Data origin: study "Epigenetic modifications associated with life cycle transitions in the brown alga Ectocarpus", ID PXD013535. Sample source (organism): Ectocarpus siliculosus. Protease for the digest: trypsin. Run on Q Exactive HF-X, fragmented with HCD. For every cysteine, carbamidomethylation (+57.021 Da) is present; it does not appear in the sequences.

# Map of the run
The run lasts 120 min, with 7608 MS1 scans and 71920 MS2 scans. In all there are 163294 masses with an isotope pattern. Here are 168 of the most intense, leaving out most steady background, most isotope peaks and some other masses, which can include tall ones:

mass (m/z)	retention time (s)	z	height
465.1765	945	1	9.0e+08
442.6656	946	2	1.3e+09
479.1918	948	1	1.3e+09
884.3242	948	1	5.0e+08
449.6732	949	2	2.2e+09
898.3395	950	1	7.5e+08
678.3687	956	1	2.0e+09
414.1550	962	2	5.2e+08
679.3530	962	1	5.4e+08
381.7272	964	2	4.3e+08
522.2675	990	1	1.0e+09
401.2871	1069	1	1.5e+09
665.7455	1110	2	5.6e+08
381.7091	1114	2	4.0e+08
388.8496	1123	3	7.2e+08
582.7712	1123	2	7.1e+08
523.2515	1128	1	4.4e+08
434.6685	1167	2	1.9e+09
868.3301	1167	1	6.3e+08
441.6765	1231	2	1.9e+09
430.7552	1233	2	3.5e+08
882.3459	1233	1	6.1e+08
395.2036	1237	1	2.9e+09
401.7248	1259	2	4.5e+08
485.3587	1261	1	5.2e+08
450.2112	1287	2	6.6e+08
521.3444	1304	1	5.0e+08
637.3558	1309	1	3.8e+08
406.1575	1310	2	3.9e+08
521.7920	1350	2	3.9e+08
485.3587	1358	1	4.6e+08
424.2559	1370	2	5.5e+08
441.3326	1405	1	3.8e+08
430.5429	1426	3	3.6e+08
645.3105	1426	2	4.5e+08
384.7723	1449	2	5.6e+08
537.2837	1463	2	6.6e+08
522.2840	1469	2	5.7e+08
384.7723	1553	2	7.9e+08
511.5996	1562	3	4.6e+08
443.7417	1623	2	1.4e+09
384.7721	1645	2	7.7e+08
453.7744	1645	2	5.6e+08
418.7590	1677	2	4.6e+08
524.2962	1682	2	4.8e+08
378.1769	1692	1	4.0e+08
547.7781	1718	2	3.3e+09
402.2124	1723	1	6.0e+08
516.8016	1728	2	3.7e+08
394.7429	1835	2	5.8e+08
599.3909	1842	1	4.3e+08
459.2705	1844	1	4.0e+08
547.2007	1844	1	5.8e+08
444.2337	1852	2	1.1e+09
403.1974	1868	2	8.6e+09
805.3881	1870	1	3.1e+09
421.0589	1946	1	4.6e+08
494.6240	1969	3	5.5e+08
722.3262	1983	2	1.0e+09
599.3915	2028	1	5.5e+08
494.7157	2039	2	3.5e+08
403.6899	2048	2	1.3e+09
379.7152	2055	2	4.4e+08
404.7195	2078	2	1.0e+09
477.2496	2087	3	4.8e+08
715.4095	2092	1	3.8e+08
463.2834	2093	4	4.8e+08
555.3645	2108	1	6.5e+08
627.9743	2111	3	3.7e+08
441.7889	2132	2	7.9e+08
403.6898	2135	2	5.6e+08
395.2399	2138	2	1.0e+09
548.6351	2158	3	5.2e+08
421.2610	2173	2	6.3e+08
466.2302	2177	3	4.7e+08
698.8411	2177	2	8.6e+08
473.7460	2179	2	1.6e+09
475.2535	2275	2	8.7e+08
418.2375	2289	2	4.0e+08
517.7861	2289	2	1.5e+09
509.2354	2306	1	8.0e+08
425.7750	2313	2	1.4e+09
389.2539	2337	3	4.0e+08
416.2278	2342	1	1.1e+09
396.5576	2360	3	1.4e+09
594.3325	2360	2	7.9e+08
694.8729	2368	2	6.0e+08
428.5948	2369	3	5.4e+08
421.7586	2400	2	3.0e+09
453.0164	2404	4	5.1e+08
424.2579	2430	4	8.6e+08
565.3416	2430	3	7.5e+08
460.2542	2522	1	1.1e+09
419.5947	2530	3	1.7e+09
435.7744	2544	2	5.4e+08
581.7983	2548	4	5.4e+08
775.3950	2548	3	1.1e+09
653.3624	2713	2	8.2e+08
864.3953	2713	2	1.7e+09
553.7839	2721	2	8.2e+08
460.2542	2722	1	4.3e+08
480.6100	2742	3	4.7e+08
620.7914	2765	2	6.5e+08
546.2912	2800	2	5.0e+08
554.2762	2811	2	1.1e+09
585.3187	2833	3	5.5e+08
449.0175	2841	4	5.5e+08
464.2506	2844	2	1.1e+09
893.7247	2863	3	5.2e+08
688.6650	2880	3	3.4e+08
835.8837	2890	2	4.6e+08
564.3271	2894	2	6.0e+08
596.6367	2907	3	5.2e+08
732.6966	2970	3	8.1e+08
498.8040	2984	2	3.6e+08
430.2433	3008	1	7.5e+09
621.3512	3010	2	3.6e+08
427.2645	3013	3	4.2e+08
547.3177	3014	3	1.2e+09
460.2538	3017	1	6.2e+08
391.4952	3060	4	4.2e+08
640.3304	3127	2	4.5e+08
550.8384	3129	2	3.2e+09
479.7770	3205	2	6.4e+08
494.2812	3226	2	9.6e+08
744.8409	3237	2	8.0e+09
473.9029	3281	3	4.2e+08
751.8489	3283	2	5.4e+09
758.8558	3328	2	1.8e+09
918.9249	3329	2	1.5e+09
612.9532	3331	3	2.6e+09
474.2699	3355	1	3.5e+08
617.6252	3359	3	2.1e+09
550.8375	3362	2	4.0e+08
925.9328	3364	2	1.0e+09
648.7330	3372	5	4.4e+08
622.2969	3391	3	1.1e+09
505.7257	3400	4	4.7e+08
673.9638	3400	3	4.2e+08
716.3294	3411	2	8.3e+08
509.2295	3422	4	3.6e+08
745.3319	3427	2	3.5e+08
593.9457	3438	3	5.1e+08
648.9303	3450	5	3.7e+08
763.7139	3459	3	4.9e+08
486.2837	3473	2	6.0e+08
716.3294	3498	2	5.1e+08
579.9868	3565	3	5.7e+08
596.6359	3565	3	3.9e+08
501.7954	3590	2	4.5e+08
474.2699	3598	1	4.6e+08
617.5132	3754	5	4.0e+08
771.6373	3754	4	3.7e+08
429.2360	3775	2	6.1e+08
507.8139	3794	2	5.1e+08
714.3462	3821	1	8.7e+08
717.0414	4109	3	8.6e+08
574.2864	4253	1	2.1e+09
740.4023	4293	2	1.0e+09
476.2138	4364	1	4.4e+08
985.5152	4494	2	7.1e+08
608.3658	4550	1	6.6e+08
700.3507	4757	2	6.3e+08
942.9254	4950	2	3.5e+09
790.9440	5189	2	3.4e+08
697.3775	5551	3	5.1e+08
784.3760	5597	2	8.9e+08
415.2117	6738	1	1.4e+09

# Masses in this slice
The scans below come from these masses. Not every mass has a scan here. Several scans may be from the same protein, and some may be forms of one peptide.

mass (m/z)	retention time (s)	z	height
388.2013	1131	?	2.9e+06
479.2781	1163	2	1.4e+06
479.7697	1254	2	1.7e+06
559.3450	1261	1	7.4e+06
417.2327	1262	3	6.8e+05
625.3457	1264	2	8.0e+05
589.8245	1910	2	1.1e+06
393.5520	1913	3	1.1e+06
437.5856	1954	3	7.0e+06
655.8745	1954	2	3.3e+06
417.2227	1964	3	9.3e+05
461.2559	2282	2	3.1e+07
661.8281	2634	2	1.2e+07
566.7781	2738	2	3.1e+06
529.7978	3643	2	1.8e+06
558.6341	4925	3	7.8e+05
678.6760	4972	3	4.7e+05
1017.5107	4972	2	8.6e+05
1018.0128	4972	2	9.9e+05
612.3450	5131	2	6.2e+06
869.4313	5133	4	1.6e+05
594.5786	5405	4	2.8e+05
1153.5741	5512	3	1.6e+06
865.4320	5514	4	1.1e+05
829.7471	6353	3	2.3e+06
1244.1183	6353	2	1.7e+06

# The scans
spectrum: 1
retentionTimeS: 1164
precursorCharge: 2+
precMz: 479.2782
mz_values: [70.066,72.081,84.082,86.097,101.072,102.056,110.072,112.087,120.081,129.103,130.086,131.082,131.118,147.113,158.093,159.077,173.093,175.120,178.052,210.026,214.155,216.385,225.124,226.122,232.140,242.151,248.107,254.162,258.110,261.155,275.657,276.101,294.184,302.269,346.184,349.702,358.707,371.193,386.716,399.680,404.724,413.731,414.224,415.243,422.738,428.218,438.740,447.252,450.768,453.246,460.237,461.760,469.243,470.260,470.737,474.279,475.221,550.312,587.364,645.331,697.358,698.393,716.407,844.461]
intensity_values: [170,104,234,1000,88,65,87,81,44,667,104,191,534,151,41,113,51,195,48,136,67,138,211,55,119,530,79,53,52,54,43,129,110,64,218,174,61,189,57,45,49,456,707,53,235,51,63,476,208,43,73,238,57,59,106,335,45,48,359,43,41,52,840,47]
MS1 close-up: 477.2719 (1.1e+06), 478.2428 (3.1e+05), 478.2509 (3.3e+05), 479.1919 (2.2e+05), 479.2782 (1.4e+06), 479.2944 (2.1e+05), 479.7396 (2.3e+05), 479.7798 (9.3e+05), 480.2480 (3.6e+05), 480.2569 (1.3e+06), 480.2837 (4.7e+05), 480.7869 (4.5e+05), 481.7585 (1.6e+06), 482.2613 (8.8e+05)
Ions assigned: 175.120 = y1, 232.140 = y2, 346.184 = y3, 474.279 = y4, 587.364 = y5, 294.184 = y5(2+), 716.407 = y6, 358.707 = y6(2+), 844.461 = y7, 422.738 = y7(2+), 242.151 = b2, 371.193 = b3, 158.093 = y1-17, 698.393 = y6-18, 349.702 = y6-18(2+), 413.731 = y7-18(2+), 414.224 = y7-17(2+), 225.124 = b2-17, 214.155 = a2, 258.110 = internal QE, 84.082 = imm. K-17, 86.097 = imm. L/I, 101.072 = imm. Q, 102.056 = imm. E, 112.087 = imm. R-17
Sequence: LQELKNGR (confidence 50%); or LQEIKNGR (confidence 50%)
The I/L forms fit the peaks equally well.
Source protein: Light harvesting complex protein (LHCP4, D8LCR7)

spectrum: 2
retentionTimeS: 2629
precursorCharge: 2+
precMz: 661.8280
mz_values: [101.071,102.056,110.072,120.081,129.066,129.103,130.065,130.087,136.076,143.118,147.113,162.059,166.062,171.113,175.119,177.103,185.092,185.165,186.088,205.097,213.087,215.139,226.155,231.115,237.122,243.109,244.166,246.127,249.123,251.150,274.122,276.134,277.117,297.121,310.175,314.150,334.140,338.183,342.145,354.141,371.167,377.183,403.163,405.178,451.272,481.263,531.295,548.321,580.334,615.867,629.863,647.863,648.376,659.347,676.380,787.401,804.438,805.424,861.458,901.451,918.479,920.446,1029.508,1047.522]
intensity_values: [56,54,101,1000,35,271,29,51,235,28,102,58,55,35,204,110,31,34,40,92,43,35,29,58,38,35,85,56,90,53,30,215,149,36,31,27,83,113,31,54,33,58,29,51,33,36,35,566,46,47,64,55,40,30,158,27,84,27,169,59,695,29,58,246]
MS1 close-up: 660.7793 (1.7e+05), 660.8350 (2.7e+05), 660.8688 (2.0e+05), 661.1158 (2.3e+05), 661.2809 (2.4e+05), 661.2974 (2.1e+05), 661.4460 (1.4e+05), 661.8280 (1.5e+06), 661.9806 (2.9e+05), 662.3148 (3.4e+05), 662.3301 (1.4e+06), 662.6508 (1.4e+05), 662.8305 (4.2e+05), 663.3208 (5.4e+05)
Ions assigned: 175.119 = y1, 338.183 = y2, 451.272 = y3, 548.321 = y4, 676.380 = y5, 804.438 = y6, 861.458 = y7, 918.479 = y8, 1047.522 = y9, 129.066 = b2, 276.134 = b3, 405.178 = b4, 531.295 = y4-17, 659.347 = y5-17, 901.451 = y8-17, 1029.508 = y9-18, 101.071 = a2, 377.183 = a4, 177.103 = internal GF-28, 186.088 = internal GQ, 205.097 = internal GF, 243.109 = internal GGQ, 249.123 = internal FE-28, 277.117 = internal FE, 334.140 = internal GFE, 371.167 = internal GGQQ, 102.056 = imm. E, 120.081 = imm. F, 136.076 = imm. Y
Sequence: AGFEGGQQPLYR (confidence 99%)
Source protein: Chloroplast 50S ribosomal protein L15 (PRP, D7FKW4)

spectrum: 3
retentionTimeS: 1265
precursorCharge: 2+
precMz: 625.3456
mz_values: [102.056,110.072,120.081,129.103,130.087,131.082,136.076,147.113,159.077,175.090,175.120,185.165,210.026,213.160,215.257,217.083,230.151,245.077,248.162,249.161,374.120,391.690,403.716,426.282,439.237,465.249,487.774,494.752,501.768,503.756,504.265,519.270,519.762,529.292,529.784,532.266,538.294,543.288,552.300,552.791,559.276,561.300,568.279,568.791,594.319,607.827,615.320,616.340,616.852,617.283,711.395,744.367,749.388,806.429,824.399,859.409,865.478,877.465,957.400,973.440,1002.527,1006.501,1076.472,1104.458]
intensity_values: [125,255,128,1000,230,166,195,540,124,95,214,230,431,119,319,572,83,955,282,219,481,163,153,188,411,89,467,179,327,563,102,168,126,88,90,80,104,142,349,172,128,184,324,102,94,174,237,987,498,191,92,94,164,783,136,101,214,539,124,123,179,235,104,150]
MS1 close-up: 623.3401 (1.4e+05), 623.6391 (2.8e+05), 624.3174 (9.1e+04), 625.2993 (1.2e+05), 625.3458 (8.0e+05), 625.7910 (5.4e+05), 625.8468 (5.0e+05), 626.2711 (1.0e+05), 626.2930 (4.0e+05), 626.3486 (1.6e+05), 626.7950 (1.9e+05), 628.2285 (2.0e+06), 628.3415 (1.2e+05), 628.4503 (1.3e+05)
Ions assigned: 147.113 = y1, 248.162 = y2, 824.399 = y8, 519.270 = y10(2+), 213.160 = b2, 426.282 = b4, 711.395 = b7, 865.478 = b9, 1002.527 = b10, 501.768 = b10(2+), 552.300 = b11(2+), 129.103 = y1-18, 130.087 = y1-17, 230.151 = y2-18, 543.288 = b11-18(2+), 185.165 = a2, 616.340 = p-18(2+), 110.072 = imm. H
Sequence: LVGRPMGPGHTK (confidence 99%)
Source protein: Chloroplast 50S ribosomal protein L15 (PRP, D7FKW4)

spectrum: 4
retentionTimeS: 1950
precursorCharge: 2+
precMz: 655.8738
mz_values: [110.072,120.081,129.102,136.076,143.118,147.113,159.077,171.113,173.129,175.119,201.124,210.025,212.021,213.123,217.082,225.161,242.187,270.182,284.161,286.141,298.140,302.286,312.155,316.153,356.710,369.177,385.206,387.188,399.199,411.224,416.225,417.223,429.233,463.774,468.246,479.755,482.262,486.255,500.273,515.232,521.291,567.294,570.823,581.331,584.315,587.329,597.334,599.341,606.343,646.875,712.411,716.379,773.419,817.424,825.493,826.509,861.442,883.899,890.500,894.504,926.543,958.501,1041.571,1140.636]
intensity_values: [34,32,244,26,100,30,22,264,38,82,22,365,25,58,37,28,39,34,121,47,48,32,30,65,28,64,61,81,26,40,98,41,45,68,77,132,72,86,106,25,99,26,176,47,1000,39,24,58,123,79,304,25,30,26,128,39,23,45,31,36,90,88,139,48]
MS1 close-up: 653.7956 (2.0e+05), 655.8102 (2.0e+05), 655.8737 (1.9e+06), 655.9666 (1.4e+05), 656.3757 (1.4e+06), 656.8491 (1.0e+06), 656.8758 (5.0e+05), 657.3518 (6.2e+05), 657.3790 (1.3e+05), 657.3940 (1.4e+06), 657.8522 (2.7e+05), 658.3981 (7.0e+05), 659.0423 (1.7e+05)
Ions assigned: 175.119 = y1, 416.225 = y4, 584.315 = y6, 712.411 = y7, 356.710 = y7(2+), 825.493 = y8, 926.543 = y9, 463.774 = y9(2+), 1041.571 = y10, 521.291 = y10(2+), 1140.636 = y11, 570.823 = y11(2+), 606.343 = y12(2+), 171.113 = b2, 270.182 = b3, 385.206 = b4, 486.255 = b5, 599.341 = b6, 399.199 = y4-17, 567.294 = y6-17, 597.334 = y12-18(2+), 468.246 = b5-18, 581.331 = b6-18, 143.118 = a2, 242.187 = a3, 646.875 = p-18(2+), 217.082 = internal DT, 286.141 = internal AVD, 298.140 = internal VDT-18, 316.153 = internal VDT, 387.188 = internal AVDT, 429.233 = internal VDTL
Sequence: VAVDTLKPAPGSR (confidence 99%)
Source protein: Chloroplast 50S ribosomal protein L15 (PRP, D7FKW4)

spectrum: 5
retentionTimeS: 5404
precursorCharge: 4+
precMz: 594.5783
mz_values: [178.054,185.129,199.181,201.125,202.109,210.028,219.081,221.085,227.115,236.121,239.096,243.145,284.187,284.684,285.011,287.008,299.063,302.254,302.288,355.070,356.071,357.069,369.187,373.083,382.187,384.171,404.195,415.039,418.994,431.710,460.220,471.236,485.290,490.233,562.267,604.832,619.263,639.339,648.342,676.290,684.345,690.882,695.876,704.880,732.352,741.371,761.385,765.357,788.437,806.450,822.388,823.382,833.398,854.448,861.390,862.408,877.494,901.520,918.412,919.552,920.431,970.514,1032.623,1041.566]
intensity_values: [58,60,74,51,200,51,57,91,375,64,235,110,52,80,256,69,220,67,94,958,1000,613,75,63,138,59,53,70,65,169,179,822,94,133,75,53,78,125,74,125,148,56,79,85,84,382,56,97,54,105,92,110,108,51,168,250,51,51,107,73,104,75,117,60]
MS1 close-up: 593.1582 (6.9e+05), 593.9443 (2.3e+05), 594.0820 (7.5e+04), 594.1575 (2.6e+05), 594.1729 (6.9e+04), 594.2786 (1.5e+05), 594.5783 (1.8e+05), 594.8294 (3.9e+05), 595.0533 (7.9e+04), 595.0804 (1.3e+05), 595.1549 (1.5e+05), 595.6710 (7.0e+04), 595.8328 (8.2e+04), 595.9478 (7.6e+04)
Ions assigned: 227.115 = y2, 471.236 = y4, 236.121 = y4(2+), 684.345 = y7, 741.371 = y8, 854.448 = y9, 185.129 = b2, 490.233 = b5, 604.832 = b12(2+), 648.342 = b13(2+), 704.880 = b14(2+), 639.339 = b13-18(2+), 695.876 = b14-18(2+), 382.187 = internal PFH
Sequence: LAM[Oxidation]SAIGGLIHQSLLLGGGVPFHA (confidence 90%)
Source protein: Light harvesting complex protein (LHCP4, D8LCR7)

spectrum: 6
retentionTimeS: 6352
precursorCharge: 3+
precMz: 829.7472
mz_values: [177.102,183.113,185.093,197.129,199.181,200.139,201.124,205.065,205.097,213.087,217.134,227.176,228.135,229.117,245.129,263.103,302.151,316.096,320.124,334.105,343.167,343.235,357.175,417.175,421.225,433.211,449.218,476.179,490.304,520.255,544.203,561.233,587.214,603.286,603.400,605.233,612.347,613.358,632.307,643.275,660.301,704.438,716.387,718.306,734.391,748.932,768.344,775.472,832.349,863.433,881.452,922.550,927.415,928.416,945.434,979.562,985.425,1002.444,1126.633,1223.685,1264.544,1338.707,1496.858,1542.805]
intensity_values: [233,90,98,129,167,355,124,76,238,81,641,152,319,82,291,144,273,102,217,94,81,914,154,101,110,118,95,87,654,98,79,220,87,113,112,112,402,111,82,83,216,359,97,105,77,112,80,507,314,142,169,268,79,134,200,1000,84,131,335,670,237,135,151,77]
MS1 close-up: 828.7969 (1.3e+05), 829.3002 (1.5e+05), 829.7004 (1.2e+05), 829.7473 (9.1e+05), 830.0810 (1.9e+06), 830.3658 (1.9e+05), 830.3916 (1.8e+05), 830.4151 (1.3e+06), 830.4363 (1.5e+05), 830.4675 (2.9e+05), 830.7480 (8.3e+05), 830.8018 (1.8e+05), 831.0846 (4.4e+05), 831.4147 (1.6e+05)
Ions assigned: 343.235 = y3, 490.304 = y4, 704.438 = y6, 775.472 = y7, 922.550 = y8, 979.562 = y9, 1126.633 = y10, 1223.685 = y11, 612.347 = y11(2+), 1338.707 = y12, 1542.805 = y14, 228.135 = b2, 357.175 = b3, 561.233 = b5, 660.301 = b6, 832.349 = b8, 945.434 = b9, 1002.444 = b10, 1264.544 = b12, 734.391 = y13-18(2+), 544.203 = b5-17, 643.275 = b6-17, 927.415 = b9-18, 928.416 = b9-17, 985.425 = b10-17, 200.139 = a2, 632.307 = a6, 177.102 = internal GF-28, 185.093 = internal DP-28, 197.129 = internal PV, 201.124 = internal DI-28, 205.065 = internal GM[Oxidation], 205.097 = internal GF, 213.087 = internal DP, 217.134 = internal PF-28, 229.117 = internal DI, 245.129 = internal PF, 263.103 = internal FD, 302.151 = internal PFG, 316.096 = internal EGM[Oxidation]-18, 320.124 = internal GFD, 334.105 = internal EGM[Oxidation], 417.175 = internal GFDP, 433.211 = internal DIGF, 449.218 = internal PFGF, 520.255 = internal PFGFA
Sequence: NLEGM[Oxidation]VGDIGFDPFGFATIFPVK (confidence 99%)
Source protein: Light harvesting complex protein (LHCP4, D8LCR7)

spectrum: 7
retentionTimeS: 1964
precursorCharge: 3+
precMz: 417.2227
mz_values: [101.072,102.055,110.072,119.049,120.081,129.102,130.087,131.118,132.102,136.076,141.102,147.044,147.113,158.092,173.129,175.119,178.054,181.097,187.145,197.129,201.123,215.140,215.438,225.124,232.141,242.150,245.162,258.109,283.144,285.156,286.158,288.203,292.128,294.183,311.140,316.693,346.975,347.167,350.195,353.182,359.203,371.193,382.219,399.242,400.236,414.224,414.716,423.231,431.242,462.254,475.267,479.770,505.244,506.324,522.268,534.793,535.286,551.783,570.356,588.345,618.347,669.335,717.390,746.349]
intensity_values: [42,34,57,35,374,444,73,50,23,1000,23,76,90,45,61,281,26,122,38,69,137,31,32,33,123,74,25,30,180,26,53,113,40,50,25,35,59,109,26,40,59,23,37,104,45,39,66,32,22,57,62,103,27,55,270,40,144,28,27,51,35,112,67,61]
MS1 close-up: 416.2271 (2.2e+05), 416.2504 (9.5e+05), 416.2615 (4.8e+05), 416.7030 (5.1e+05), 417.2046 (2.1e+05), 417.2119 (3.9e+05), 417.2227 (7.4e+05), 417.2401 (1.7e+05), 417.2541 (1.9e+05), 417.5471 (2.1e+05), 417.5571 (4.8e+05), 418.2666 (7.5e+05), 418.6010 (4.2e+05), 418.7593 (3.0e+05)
Ions assigned: 175.119 = y1, 232.141 = y2, 347.167 = y3, 475.267 = y4, 588.345 = y5, 717.390 = y6, 359.203 = y6(2+), 423.231 = y7(2+), 479.770 = y8(2+), 292.128 = b2, 158.092 = y1-17, 350.195 = y6-18(2+), 414.224 = y7-18(2+), 414.716 = y7-17(2+), 534.793 = y9-18(2+), 535.286 = y9-17(2+), 242.150 = internal QL, 258.109 = internal QE, 353.182 = internal LQE-18, 371.193 = internal LQE, 101.072 = imm. Q, 102.055 = imm. E, 136.076 = imm. Y
Sequence: YQLQEIKN[Deamidated]GR (confidence 99%)
Source protein: Light harvesting complex protein (LHCP4, D8LCR7)

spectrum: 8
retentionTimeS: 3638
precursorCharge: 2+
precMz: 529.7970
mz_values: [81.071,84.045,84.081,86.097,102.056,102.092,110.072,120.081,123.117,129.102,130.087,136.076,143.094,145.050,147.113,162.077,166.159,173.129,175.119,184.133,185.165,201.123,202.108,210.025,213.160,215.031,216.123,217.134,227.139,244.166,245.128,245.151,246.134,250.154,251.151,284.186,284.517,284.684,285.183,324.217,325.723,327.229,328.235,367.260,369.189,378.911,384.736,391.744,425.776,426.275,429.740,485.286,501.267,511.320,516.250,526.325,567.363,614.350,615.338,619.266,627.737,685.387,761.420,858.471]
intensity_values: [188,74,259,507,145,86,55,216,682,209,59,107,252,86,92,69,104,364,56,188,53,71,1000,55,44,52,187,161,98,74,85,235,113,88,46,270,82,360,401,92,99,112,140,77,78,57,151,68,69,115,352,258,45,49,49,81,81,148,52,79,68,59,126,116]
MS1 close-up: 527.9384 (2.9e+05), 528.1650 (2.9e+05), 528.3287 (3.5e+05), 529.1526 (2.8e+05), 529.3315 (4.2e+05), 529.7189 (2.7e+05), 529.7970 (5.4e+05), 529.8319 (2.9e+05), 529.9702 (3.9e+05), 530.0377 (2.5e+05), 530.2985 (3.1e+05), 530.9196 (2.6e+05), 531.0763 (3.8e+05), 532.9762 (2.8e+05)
Ions assigned: 147.113 = y1, 244.166 = y2, 501.267 = y4, 614.350 = y5, 761.420 = y6, 858.471 = y7, 429.740 = y7(2+), 201.123 = b2, 129.102 = y1-18, 130.087 = y1-17, 227.139 = y2-17, 173.129 = a2, 84.045 = imm. E-18, 84.081 = imm. K-17, 86.097 = imm. L/I, 102.056 = imm. E, 120.081 = imm. F
Sequence: SIPFLEQPK (confidence 90%)
Source protein: Light harvesting complex protein (LHCP4, D8LCR7)

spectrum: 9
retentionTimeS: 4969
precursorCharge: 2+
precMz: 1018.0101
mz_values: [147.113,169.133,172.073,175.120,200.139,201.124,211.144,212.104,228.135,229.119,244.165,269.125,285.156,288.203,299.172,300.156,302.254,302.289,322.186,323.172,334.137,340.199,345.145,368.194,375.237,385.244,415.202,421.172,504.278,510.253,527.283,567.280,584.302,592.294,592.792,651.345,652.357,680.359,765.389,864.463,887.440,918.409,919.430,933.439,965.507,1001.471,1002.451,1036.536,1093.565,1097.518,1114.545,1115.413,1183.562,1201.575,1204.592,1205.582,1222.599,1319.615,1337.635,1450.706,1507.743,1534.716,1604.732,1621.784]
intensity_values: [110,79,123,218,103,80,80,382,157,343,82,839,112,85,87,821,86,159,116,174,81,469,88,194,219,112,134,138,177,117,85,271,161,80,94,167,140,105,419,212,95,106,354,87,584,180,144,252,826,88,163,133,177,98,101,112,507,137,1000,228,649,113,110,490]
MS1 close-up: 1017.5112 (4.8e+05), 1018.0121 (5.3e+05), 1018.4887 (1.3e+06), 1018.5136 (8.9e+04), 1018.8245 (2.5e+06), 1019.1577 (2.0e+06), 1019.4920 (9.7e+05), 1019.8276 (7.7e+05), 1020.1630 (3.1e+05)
Ions assigned: 175.120 = y1, 288.203 = y2, 375.237 = y3, 504.278 = y4, 651.345 = y5, 765.389 = y6, 864.463 = y7, 965.507 = y8, 1036.536 = y9, 1093.565 = y10, 1222.599 = y11, 1337.635 = y12, 1450.706 = y13, 1507.743 = y14, 1621.784 = y15, 229.119 = b2, 300.156 = b3, 527.283 = b5, 584.302 = b6, 1204.592 = y11-18, 1205.582 = y11-17, 1319.615 = y12-18, 510.253 = b5-17, 567.280 = b6-17, 680.359 = b7-17, 201.124 = a2, 172.073 = internal NG, 200.139 = internal LN-28, 228.135 = internal LN, 285.156 = internal LNG, 299.172 = internal ALN
Sequence: LDALNGLDEGATVNFESLR at M+1 (confidence 99%)
Source protein: Chloroplast 50S ribosomal protein L15 (PRP, D7FKW4)

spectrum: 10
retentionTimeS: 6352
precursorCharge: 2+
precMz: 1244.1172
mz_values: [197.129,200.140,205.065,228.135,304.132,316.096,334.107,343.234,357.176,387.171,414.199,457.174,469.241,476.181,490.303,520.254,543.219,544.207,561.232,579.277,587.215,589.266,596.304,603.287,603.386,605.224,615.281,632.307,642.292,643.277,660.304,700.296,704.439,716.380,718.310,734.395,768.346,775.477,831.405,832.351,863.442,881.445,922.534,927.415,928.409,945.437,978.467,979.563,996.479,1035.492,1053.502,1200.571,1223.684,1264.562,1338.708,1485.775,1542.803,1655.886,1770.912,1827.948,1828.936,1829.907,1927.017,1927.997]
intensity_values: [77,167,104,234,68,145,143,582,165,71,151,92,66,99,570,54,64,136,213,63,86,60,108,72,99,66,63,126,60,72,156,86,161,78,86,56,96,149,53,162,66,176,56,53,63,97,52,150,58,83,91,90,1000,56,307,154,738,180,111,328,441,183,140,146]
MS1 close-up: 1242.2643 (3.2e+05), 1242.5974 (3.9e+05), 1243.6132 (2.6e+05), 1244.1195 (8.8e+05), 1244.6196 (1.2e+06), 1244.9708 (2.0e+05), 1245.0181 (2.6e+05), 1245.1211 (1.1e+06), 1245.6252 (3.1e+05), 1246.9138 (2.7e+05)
Same neutral mass as scan 6, at another charge and at about the same time. The peaks in common include scan 6's y4, y6, y7, y8, y9, y11, y12 and y14.
Ions assigned: 343.234 = y3, 490.303 = y4, 603.386 = y5, 704.439 = y6, 775.477 = y7, 922.534 = y8, 979.563 = y9, 1223.684 = y11, 1338.708 = y12, 1485.775 = y13, 1542.803 = y14, 1655.886 = y15, 1770.912 = y16, 1827.948 = y17, 1927.017 = y18, 228.135 = b2, 357.176 = b3, 414.199 = b4, 561.232 = b5, 660.304 = b6, 832.351 = b8, 945.437 = b9, 1264.562 = b12, 734.395 = y13-18(2+), 543.219 = b5-18, 544.207 = b5-17, 596.304 = b6-64, 642.292 = b6-18, 643.277 = b6-17, 700.296 = b7-17, 928.409 = b9-17, 200.140 = a2, 632.307 = a6, 197.129 = internal PV, 205.065 = internal GM[Oxidation], 304.132 = internal GM[Oxidation]V, 316.096 = internal EGM[Oxidation]-18, 334.107 = internal EGM[Oxidation], 520.254 = internal PFGFA, 1828.936 = y17 iso1
Sequence: NLEGM[Oxidation]VGDIGFDPFGFATIFPVK (confidence 99%)
Source protein: Light harvesting complex protein (LHCP4, D8LCR7)

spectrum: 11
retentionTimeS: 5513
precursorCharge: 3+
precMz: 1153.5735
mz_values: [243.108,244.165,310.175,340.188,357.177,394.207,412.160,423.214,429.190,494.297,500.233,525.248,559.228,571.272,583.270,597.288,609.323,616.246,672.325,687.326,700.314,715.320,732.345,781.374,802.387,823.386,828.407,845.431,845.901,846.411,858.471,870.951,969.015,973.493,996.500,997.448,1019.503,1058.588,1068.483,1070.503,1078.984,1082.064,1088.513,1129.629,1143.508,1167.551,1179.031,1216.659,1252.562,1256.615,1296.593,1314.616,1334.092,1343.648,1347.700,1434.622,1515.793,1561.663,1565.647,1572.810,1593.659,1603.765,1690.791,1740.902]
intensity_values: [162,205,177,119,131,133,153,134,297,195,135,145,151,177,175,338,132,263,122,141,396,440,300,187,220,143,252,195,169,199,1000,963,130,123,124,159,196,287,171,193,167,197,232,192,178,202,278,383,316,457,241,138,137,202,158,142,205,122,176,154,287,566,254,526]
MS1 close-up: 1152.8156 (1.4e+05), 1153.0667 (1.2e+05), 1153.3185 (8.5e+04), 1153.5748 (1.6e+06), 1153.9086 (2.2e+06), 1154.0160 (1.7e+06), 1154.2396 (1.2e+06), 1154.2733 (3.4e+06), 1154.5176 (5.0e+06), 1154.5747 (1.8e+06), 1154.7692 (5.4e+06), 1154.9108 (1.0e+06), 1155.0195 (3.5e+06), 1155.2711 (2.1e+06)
Ions assigned: 244.165 = y2, 858.471 = y7, 1058.588 = y9, 1129.629 = y10, 1216.659 = y11, 1347.700 = y12, 1515.793 = y14, 1572.810 = y15, 1740.902 = y17, 870.951 = y17(2+), 969.015 = y19(2+), 1082.064 = y21(2+), 500.233 = b5, 571.272 = b6, 700.314 = b7, 997.448 = b10, 1068.483 = b11, 1167.551 = b12, 1296.593 = b13, 394.207 = internal PAGPA, 525.248 = internal PAGPAM, 597.288 = internal PEAAVE
Sequence: AEEVAAEPEAAVEPEPVPAGPAMSASIPFLEQPK (confidence 99%)
Source protein: Light harvesting complex protein (LHCP4, D8LCR7)

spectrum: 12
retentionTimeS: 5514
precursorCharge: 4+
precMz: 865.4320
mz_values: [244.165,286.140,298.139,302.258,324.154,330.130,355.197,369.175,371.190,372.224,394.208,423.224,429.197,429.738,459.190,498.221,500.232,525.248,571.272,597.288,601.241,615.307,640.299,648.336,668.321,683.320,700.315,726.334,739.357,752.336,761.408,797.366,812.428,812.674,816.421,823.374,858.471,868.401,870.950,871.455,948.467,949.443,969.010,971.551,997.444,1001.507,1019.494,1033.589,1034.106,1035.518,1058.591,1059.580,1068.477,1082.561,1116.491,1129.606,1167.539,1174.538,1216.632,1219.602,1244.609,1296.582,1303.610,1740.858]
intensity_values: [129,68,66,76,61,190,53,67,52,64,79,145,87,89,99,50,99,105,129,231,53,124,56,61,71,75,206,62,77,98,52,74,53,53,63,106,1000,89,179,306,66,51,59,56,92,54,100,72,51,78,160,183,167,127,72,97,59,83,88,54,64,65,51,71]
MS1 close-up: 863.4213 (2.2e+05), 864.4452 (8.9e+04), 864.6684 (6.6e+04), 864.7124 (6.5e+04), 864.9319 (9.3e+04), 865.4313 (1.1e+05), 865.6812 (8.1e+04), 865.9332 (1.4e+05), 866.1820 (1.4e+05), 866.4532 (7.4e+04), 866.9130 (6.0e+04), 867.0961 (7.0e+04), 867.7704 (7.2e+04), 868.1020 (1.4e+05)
The same neutral mass as scan 11, in a different charge state and at about the same time. Recurring here: that scan's b12, b13, y2, y7, y9, y10, y17(2+) and y19(2+).
Ions assigned: 244.165 = y2, 372.224 = y3, 761.408 = y6, 858.471 = y7, 429.738 = y7(2+), 971.551 = y8, 1058.591 = y9, 1129.606 = y10, 870.950 = y17(2+), 969.010 = y19(2+), 330.130 = b3, 429.197 = b4, 500.232 = b5, 571.272 = b6, 700.315 = b7, 797.366 = b8, 997.444 = b10, 1068.477 = b11, 1167.539 = b12, 1296.582 = b13, 355.197 = y3-17, 298.139 = internal AEP, 324.154 = internal PEP, 369.175 = internal AAEP, 371.190 = internal LEQ, 394.208 = internal PAGPA, 423.224 = internal PEPV, 525.248 = internal PAGPAM, 597.288 = internal PEAAVE, 871.455 = y17(2+) iso1
Sequence: AEEVAAEPEAAVEPEPVPAGPAMSASIPFLEQPK (confidence 98%)
Source protein: Light harvesting complex protein (LHCP4, D8LCR7)

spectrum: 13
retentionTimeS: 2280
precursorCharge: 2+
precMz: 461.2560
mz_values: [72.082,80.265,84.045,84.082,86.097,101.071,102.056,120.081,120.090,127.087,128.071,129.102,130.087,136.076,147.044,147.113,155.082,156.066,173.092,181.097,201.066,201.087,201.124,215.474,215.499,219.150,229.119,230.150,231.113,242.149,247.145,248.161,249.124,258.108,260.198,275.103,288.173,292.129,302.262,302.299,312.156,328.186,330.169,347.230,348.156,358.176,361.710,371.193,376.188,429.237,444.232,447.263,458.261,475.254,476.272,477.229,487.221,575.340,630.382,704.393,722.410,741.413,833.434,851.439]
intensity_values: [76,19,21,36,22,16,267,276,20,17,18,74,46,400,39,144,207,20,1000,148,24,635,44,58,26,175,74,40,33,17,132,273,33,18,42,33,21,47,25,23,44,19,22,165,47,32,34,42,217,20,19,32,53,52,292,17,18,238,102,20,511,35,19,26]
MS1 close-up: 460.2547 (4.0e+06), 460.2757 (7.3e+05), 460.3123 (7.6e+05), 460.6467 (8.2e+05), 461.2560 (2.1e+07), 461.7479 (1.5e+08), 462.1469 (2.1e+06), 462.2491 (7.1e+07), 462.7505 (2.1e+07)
Against scan 7, the neutral mass is about 328.15 Da lighter. The peaks in common include scan 7's b2. Moved by the same mass: that scan's y4 to 147.113 (y1 here), y5 to 260.198 (y2 here).
Ions assigned: 147.113 = y1, 260.198 = y2, 630.382 = y5, 292.129 = b2, 129.102 = y1-18, 130.087 = y1-17, 741.413 = y6-17, 275.103 = b2-17, 84.045 = imm. E-18, 84.082 = imm. K-17, 86.097 = imm. L/I, 101.071 = imm. Q, 102.056 = imm. E, 136.076 = imm. Y
Sequence: YQLQEIK (confidence 70%)
Source protein: Light harvesting complex protein (LHCP4, D8LCR7), if the peptide is right

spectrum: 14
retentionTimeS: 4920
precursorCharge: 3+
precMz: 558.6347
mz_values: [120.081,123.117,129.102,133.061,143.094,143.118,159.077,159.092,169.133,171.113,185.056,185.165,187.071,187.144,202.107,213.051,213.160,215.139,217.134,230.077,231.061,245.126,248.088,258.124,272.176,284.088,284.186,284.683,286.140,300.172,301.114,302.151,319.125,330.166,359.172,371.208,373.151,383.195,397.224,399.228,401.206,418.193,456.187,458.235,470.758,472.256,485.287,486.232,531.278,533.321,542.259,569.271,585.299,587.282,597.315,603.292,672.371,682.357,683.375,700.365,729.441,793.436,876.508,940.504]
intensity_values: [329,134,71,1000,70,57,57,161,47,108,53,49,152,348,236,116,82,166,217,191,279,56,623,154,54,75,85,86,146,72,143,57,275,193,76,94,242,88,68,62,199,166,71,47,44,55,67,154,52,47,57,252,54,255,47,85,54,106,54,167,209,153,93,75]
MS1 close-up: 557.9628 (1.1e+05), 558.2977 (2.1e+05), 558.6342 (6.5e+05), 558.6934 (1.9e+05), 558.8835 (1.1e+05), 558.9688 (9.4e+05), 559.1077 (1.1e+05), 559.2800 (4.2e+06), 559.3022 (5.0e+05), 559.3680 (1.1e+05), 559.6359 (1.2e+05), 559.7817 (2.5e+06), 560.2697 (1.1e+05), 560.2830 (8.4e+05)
Ions assigned: 597.315 = y4, 793.436 = y6, 397.224 = y6(2+), 940.504 = y7, 470.758 = y7(2+), 245.126 = b2, 302.151 = b3, 533.321 = y4-64, 729.441 = y6-64, 876.508 = y7-64, 603.292 = b6-18, 217.134 = a2, 120.081 = imm. F
Sequence: PFGFATIFPVKFM[Oxidation]R (confidence 65%)
Source protein: Light harvesting complex protein (LHCP4, D8LCR7), if the peptide is right

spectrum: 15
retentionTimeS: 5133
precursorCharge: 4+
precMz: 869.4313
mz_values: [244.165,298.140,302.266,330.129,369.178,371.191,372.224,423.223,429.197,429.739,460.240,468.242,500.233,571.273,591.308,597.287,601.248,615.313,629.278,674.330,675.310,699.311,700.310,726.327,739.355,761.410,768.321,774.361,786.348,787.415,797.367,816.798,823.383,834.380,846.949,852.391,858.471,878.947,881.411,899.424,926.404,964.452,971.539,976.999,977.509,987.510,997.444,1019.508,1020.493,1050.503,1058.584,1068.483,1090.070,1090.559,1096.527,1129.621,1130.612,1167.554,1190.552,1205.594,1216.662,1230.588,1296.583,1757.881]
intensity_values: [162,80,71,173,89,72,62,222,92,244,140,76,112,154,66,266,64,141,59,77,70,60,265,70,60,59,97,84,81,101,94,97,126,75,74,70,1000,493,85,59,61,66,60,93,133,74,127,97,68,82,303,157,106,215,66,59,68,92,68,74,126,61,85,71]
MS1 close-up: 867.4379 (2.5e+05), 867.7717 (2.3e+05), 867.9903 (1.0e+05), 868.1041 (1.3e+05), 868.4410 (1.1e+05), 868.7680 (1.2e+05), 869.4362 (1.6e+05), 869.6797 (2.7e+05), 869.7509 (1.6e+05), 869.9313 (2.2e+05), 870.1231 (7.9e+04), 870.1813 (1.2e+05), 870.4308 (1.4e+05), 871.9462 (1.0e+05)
Relative to scan 12, the neutral mass is about 16.00 Da heavier. The peaks in common include that scan's b13, y2, y3, y6, y7, y7(2+), y9 and y10. Shifted by that mass, divided by the ion's charge: scan 12's y17(2+) to 878.947, y19(2+) to 976.999.
Ions assigned: 244.165 = y2, 372.224 = y3, 761.410 = y6, 858.471 = y7, 429.739 = y7(2+), 1058.584 = y9, 1129.621 = y10, 1216.662 = y11, 878.947 = y17(2+), 976.999 = y19(2+), 1090.070 = y21(2+), 330.129 = b3, 429.197 = b4, 500.233 = b5, 571.273 = b6, 700.310 = b7, 797.367 = b8, 926.404 = b9, 997.444 = b10, 1068.483 = b11, 1167.554 = b12, 1296.583 = b13, 846.949 = y17-64(2+), 298.140 = internal AEP, 369.178 = internal AAEP, 371.191 = internal LEQ, 423.223 = internal PEPV, 468.242 = internal LEQP, 591.308 = internal PEPVPA, 597.287 = internal PEAAVE, 615.313 = internal PFLEQ, 977.509 = y19(2+) iso1
Sequence: AEEVAAEPEAAVEPEPVPAGPAM[Oxidation]SASIPFLEQPK (confidence 99%)
Source protein: Light harvesting complex protein (LHCP4, D8LCR7)

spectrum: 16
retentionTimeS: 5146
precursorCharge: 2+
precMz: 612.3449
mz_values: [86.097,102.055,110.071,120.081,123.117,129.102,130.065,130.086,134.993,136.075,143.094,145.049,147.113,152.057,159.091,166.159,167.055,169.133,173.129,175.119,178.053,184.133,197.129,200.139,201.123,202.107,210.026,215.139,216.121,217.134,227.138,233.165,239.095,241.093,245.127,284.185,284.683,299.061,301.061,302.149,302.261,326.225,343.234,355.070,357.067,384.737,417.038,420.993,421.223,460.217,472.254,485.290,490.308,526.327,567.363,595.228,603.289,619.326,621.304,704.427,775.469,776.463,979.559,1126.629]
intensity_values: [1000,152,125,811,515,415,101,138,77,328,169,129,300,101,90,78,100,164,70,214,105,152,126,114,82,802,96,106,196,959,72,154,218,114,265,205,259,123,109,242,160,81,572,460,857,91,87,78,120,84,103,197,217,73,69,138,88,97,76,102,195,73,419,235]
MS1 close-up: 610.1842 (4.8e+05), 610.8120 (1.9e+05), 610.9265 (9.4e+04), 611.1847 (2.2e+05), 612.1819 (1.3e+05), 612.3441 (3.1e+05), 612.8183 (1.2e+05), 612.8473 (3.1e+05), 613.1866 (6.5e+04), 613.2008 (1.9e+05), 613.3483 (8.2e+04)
Relative to scan 6, the neutral mass is about 1263.54 Da lighter. Shared peaks include that scan's y3, y6, y7, y9 and y10.
Ions assigned: 147.113 = y1, 343.234 = y3, 704.427 = y6, 775.469 = y7, 979.559 = y9, 1126.629 = y10, 245.127 = b2, 302.149 = b3, 621.304 = b6, 129.102 = y1-18, 130.086 = y1-17, 603.289 = b6-18, 217.134 = a2, 86.097 = imm. L/I, 120.081 = imm. F
Sequence: PFGFATIFPVK (confidence 99%)
Source protein: Light harvesting complex protein (LHCP4, D8LCR7)

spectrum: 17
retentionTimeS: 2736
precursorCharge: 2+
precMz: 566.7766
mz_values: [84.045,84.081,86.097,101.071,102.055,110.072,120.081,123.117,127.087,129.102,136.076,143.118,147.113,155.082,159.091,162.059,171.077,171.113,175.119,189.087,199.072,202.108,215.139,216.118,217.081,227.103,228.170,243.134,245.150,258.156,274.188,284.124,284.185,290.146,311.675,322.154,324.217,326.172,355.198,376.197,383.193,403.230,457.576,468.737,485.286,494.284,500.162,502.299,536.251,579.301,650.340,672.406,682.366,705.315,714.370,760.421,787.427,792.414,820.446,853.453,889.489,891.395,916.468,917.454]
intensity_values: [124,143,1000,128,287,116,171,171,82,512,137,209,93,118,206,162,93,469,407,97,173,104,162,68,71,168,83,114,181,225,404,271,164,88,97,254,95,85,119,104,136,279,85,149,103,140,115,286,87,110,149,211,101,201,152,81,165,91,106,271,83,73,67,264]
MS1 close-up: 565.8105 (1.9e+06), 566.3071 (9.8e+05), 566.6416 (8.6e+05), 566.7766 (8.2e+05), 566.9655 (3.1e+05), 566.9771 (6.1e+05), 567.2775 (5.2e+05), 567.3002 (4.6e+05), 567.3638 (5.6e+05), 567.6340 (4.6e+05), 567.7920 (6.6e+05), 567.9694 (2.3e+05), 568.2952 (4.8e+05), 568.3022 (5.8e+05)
Ions assigned: 175.119 = y1, 290.146 = y2, 403.230 = y3, 502.299 = y4, 672.406 = y6, 787.427 = y7, 916.468 = y8, 217.081 = b2, 199.072 = b2-18, 500.162 = b5-18, 102.055 = a1, 189.087 = a2, 84.045 = imm. E-18, 86.097 = imm. L/I
Sequence: ESEDGLVLDR (confidence 99%)
Source protein: Chloroplast 50S ribosomal protein L15 (PRP, D7FKW4)

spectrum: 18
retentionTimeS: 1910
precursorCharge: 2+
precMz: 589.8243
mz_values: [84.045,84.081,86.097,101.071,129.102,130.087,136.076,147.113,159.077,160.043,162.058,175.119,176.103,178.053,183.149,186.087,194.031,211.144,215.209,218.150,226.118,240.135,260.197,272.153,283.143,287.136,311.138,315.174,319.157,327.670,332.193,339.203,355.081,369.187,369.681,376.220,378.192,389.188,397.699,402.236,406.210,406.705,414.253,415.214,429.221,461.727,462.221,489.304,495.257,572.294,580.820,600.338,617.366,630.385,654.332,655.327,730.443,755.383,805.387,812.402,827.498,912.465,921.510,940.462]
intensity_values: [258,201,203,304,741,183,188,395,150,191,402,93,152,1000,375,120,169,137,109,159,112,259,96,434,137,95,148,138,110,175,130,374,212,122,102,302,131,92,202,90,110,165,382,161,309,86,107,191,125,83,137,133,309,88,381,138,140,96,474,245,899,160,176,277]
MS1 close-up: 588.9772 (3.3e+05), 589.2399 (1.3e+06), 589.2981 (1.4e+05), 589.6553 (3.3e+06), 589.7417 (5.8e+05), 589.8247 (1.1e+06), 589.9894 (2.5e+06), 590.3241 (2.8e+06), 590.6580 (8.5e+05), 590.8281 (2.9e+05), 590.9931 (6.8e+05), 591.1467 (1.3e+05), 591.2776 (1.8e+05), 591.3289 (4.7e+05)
Ions assigned: 147.113 = y1, 260.197 = y2, 630.385 = y5, 921.510 = y7, 129.102 = y1-18, 130.087 = y1-17, 240.135 = b2-18, 580.820 = p-18(2+), 84.045 = imm. E-18, 84.081 = imm. K-17, 86.097 = imm. L/I, 101.071 = imm. Q, 136.076 = imm. Y
Sequence: EKYQLQEIK (confidence 90%)
Source protein: Light harvesting complex protein (LHCP4, D8LCR7)

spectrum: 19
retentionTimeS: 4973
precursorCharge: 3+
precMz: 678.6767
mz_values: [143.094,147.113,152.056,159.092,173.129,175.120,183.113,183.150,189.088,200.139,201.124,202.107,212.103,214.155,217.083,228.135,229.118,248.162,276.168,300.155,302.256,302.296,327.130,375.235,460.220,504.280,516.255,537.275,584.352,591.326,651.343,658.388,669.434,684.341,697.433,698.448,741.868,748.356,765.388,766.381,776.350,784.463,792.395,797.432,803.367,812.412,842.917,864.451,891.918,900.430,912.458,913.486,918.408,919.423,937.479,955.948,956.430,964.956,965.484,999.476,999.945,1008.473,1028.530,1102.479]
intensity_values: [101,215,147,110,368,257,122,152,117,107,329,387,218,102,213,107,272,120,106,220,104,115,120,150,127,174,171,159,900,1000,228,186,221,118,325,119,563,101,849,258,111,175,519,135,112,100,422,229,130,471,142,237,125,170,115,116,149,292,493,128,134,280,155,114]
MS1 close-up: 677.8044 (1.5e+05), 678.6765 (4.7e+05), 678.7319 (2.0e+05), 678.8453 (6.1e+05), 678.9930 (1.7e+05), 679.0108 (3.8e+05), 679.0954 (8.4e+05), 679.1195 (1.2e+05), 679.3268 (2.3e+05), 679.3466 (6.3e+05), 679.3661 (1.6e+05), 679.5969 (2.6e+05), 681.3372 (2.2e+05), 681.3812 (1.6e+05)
Ions assigned: 175.120 = y1, 375.235 = y3, 504.280 = y4, 651.343 = y5, 765.388 = y6, 864.451 = y7, 229.118 = b2, 300.155 = b3, 812.412 = b8, 748.356 = y6-17, 201.124 = a2
Sequence: LDALNGLDEGATVNFESLR (confidence 99%)
Source protein: Chloroplast 50S ribosomal protein L15 (PRP, D7FKW4)

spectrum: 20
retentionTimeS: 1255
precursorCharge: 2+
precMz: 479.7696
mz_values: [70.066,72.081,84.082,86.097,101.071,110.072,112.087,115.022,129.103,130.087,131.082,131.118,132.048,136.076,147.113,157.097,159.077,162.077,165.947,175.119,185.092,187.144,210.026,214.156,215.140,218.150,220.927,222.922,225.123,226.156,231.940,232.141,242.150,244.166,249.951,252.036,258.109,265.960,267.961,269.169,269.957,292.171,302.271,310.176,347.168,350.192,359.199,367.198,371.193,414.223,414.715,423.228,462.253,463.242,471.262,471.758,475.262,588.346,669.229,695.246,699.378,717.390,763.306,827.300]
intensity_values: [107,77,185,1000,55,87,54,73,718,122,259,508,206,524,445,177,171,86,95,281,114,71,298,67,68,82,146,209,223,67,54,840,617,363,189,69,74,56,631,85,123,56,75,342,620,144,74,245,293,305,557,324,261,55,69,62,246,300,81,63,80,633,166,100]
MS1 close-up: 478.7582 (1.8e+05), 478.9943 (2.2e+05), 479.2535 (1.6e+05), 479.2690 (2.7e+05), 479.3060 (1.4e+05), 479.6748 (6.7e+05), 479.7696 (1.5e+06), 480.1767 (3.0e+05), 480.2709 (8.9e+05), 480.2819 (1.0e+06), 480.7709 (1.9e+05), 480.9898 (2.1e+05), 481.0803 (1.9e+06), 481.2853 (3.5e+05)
Relative to scan 7, this peptide measures about 291.12 Da lighter. Recurring here: that scan's y1, y2, y3, y4, y5, y6, y6(2+) and y7(2+).
Ions assigned: 175.119 = y1, 232.141 = y2, 347.168 = y3, 475.262 = y4, 588.346 = y5, 717.390 = y6, 359.199 = y6(2+), 423.228 = y7(2+), 242.150 = b2, 371.193 = b3, 699.378 = y6-18, 350.192 = y6-18(2+), 414.223 = y7-18(2+), 414.715 = y7-17(2+), 225.123 = b2-17, 214.156 = a2, 471.262 = p-17(2+), 258.109 = internal QE, 84.082 = imm. K-17, 86.097 = imm. L/I, 101.071 = imm. Q, 112.087 = imm. R-17
Sequence: LQEIKN[Deamidated]GR (confidence 85%); or LQELKN[Deamidated]GR (confidence 10%)
The I/L forms fit the peaks equally well.
Source protein: Light harvesting complex protein (LHCP4, D8LCR7)

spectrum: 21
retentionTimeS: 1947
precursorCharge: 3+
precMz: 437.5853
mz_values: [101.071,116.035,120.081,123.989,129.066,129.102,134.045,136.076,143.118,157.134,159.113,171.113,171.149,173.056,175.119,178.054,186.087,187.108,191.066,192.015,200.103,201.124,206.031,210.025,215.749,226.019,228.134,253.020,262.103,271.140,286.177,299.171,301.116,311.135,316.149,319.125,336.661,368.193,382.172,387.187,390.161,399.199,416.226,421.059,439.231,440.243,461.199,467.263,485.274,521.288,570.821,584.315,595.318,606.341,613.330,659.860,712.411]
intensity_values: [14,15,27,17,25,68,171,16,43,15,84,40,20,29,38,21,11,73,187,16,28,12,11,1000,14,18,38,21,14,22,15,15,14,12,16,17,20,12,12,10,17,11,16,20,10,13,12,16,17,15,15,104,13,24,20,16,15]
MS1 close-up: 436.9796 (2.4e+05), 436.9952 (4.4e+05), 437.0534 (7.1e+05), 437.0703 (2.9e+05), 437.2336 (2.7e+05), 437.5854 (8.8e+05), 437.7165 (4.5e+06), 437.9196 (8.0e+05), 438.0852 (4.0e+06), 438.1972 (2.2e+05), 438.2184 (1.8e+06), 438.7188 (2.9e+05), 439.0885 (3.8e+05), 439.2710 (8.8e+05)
Same neutral mass as scan 4, at another charge and at about the same time. Shared peaks include scan 4's b2, y1, y4, y6, y7, y10(2+), y11(2+) and y12(2+).
Ions assigned: 175.119 = y1, 416.226 = y4, 584.315 = y6, 712.411 = y7, 521.288 = y10(2+), 570.821 = y11(2+), 606.341 = y12(2+), 171.113 = b2, 399.199 = y4-17, 200.103 = y4-17(2+), 143.118 = a2
Sequence: VAVDTLKPAPGSR (confidence 90%)
Source protein: Chloroplast 50S ribosomal protein L15 (PRP, D7FKW4)

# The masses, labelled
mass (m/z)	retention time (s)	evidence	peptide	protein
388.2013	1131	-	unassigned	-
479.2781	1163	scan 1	LQELKNGR (I or L uncertain)	LHCP4
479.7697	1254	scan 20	LQEIKN[Deamidated]GR	LHCP4
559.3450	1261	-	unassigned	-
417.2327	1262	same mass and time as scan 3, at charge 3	LVGRPMGPGHTK	PRP
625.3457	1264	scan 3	LVGRPMGPGHTK	PRP
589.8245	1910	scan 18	EKYQLQEIK	LHCP4
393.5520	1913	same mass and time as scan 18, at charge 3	EKYQLQEIK	LHCP4
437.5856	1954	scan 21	VAVDTLKPAPGSR	PRP
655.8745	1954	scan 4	VAVDTLKPAPGSR	PRP
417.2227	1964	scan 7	YQLQEIKN[Deamidated]GR	LHCP4
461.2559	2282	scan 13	YQLQEIK (uncertain)	LHCP4, if the peptide is right
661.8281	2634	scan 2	AGFEGGQQPLYR	PRP
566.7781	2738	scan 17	ESEDGLVLDR	PRP
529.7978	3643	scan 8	SIPFLEQPK	LHCP4
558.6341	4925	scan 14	PFGFATIFPVKFM[Oxidation]R (uncertain)	LHCP4, if the peptide is right
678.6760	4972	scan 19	LDALNGLDEGATVNFESLR	PRP
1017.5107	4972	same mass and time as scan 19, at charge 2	LDALNGLDEGATVNFESLR	PRP
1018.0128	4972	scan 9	LDALNGLDEGATVNFESLR at M+1	PRP
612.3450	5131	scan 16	PFGFATIFPVK	LHCP4
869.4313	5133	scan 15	AEEVAAEPEAAVEPEPVPAGPAM[Oxidation]SASIPFLEQPK	LHCP4
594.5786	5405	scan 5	LAM[Oxidation]SAIGGLIHQSLLLGGGVPFHA	LHCP4
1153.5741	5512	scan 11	AEEVAAEPEAAVEPEPVPAGPAMSASIPFLEQPK	LHCP4
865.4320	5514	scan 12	AEEVAAEPEAAVEPEPVPAGPAMSASIPFLEQPK	LHCP4
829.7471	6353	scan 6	NLEGM[Oxidation]VGDIGFDPFGFATIFPVK	LHCP4
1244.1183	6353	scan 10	NLEGM[Oxidation]VGDIGFDPFGFATIFPVK	LHCP4

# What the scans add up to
- Scans 1, 5, 6, 7, 8, 10, 11, 12, 15, 16, 18 and 20: 9 peptides of Light harvesting complex protein (LHCP4, D8LCR7). These scans cover residues 43-99 and 199-234 of its 234 residues. Scans 13 and 14 may belong here too.
- Scans 2, 3, 4, 9, 17, 19 and 21: 5 peptides of Chloroplast 50S ribosomal protein L15 (PRP, D7FKW4). These scans cover residues 55-77, 112-123, 128-139 and 147-165 of its 233 residues.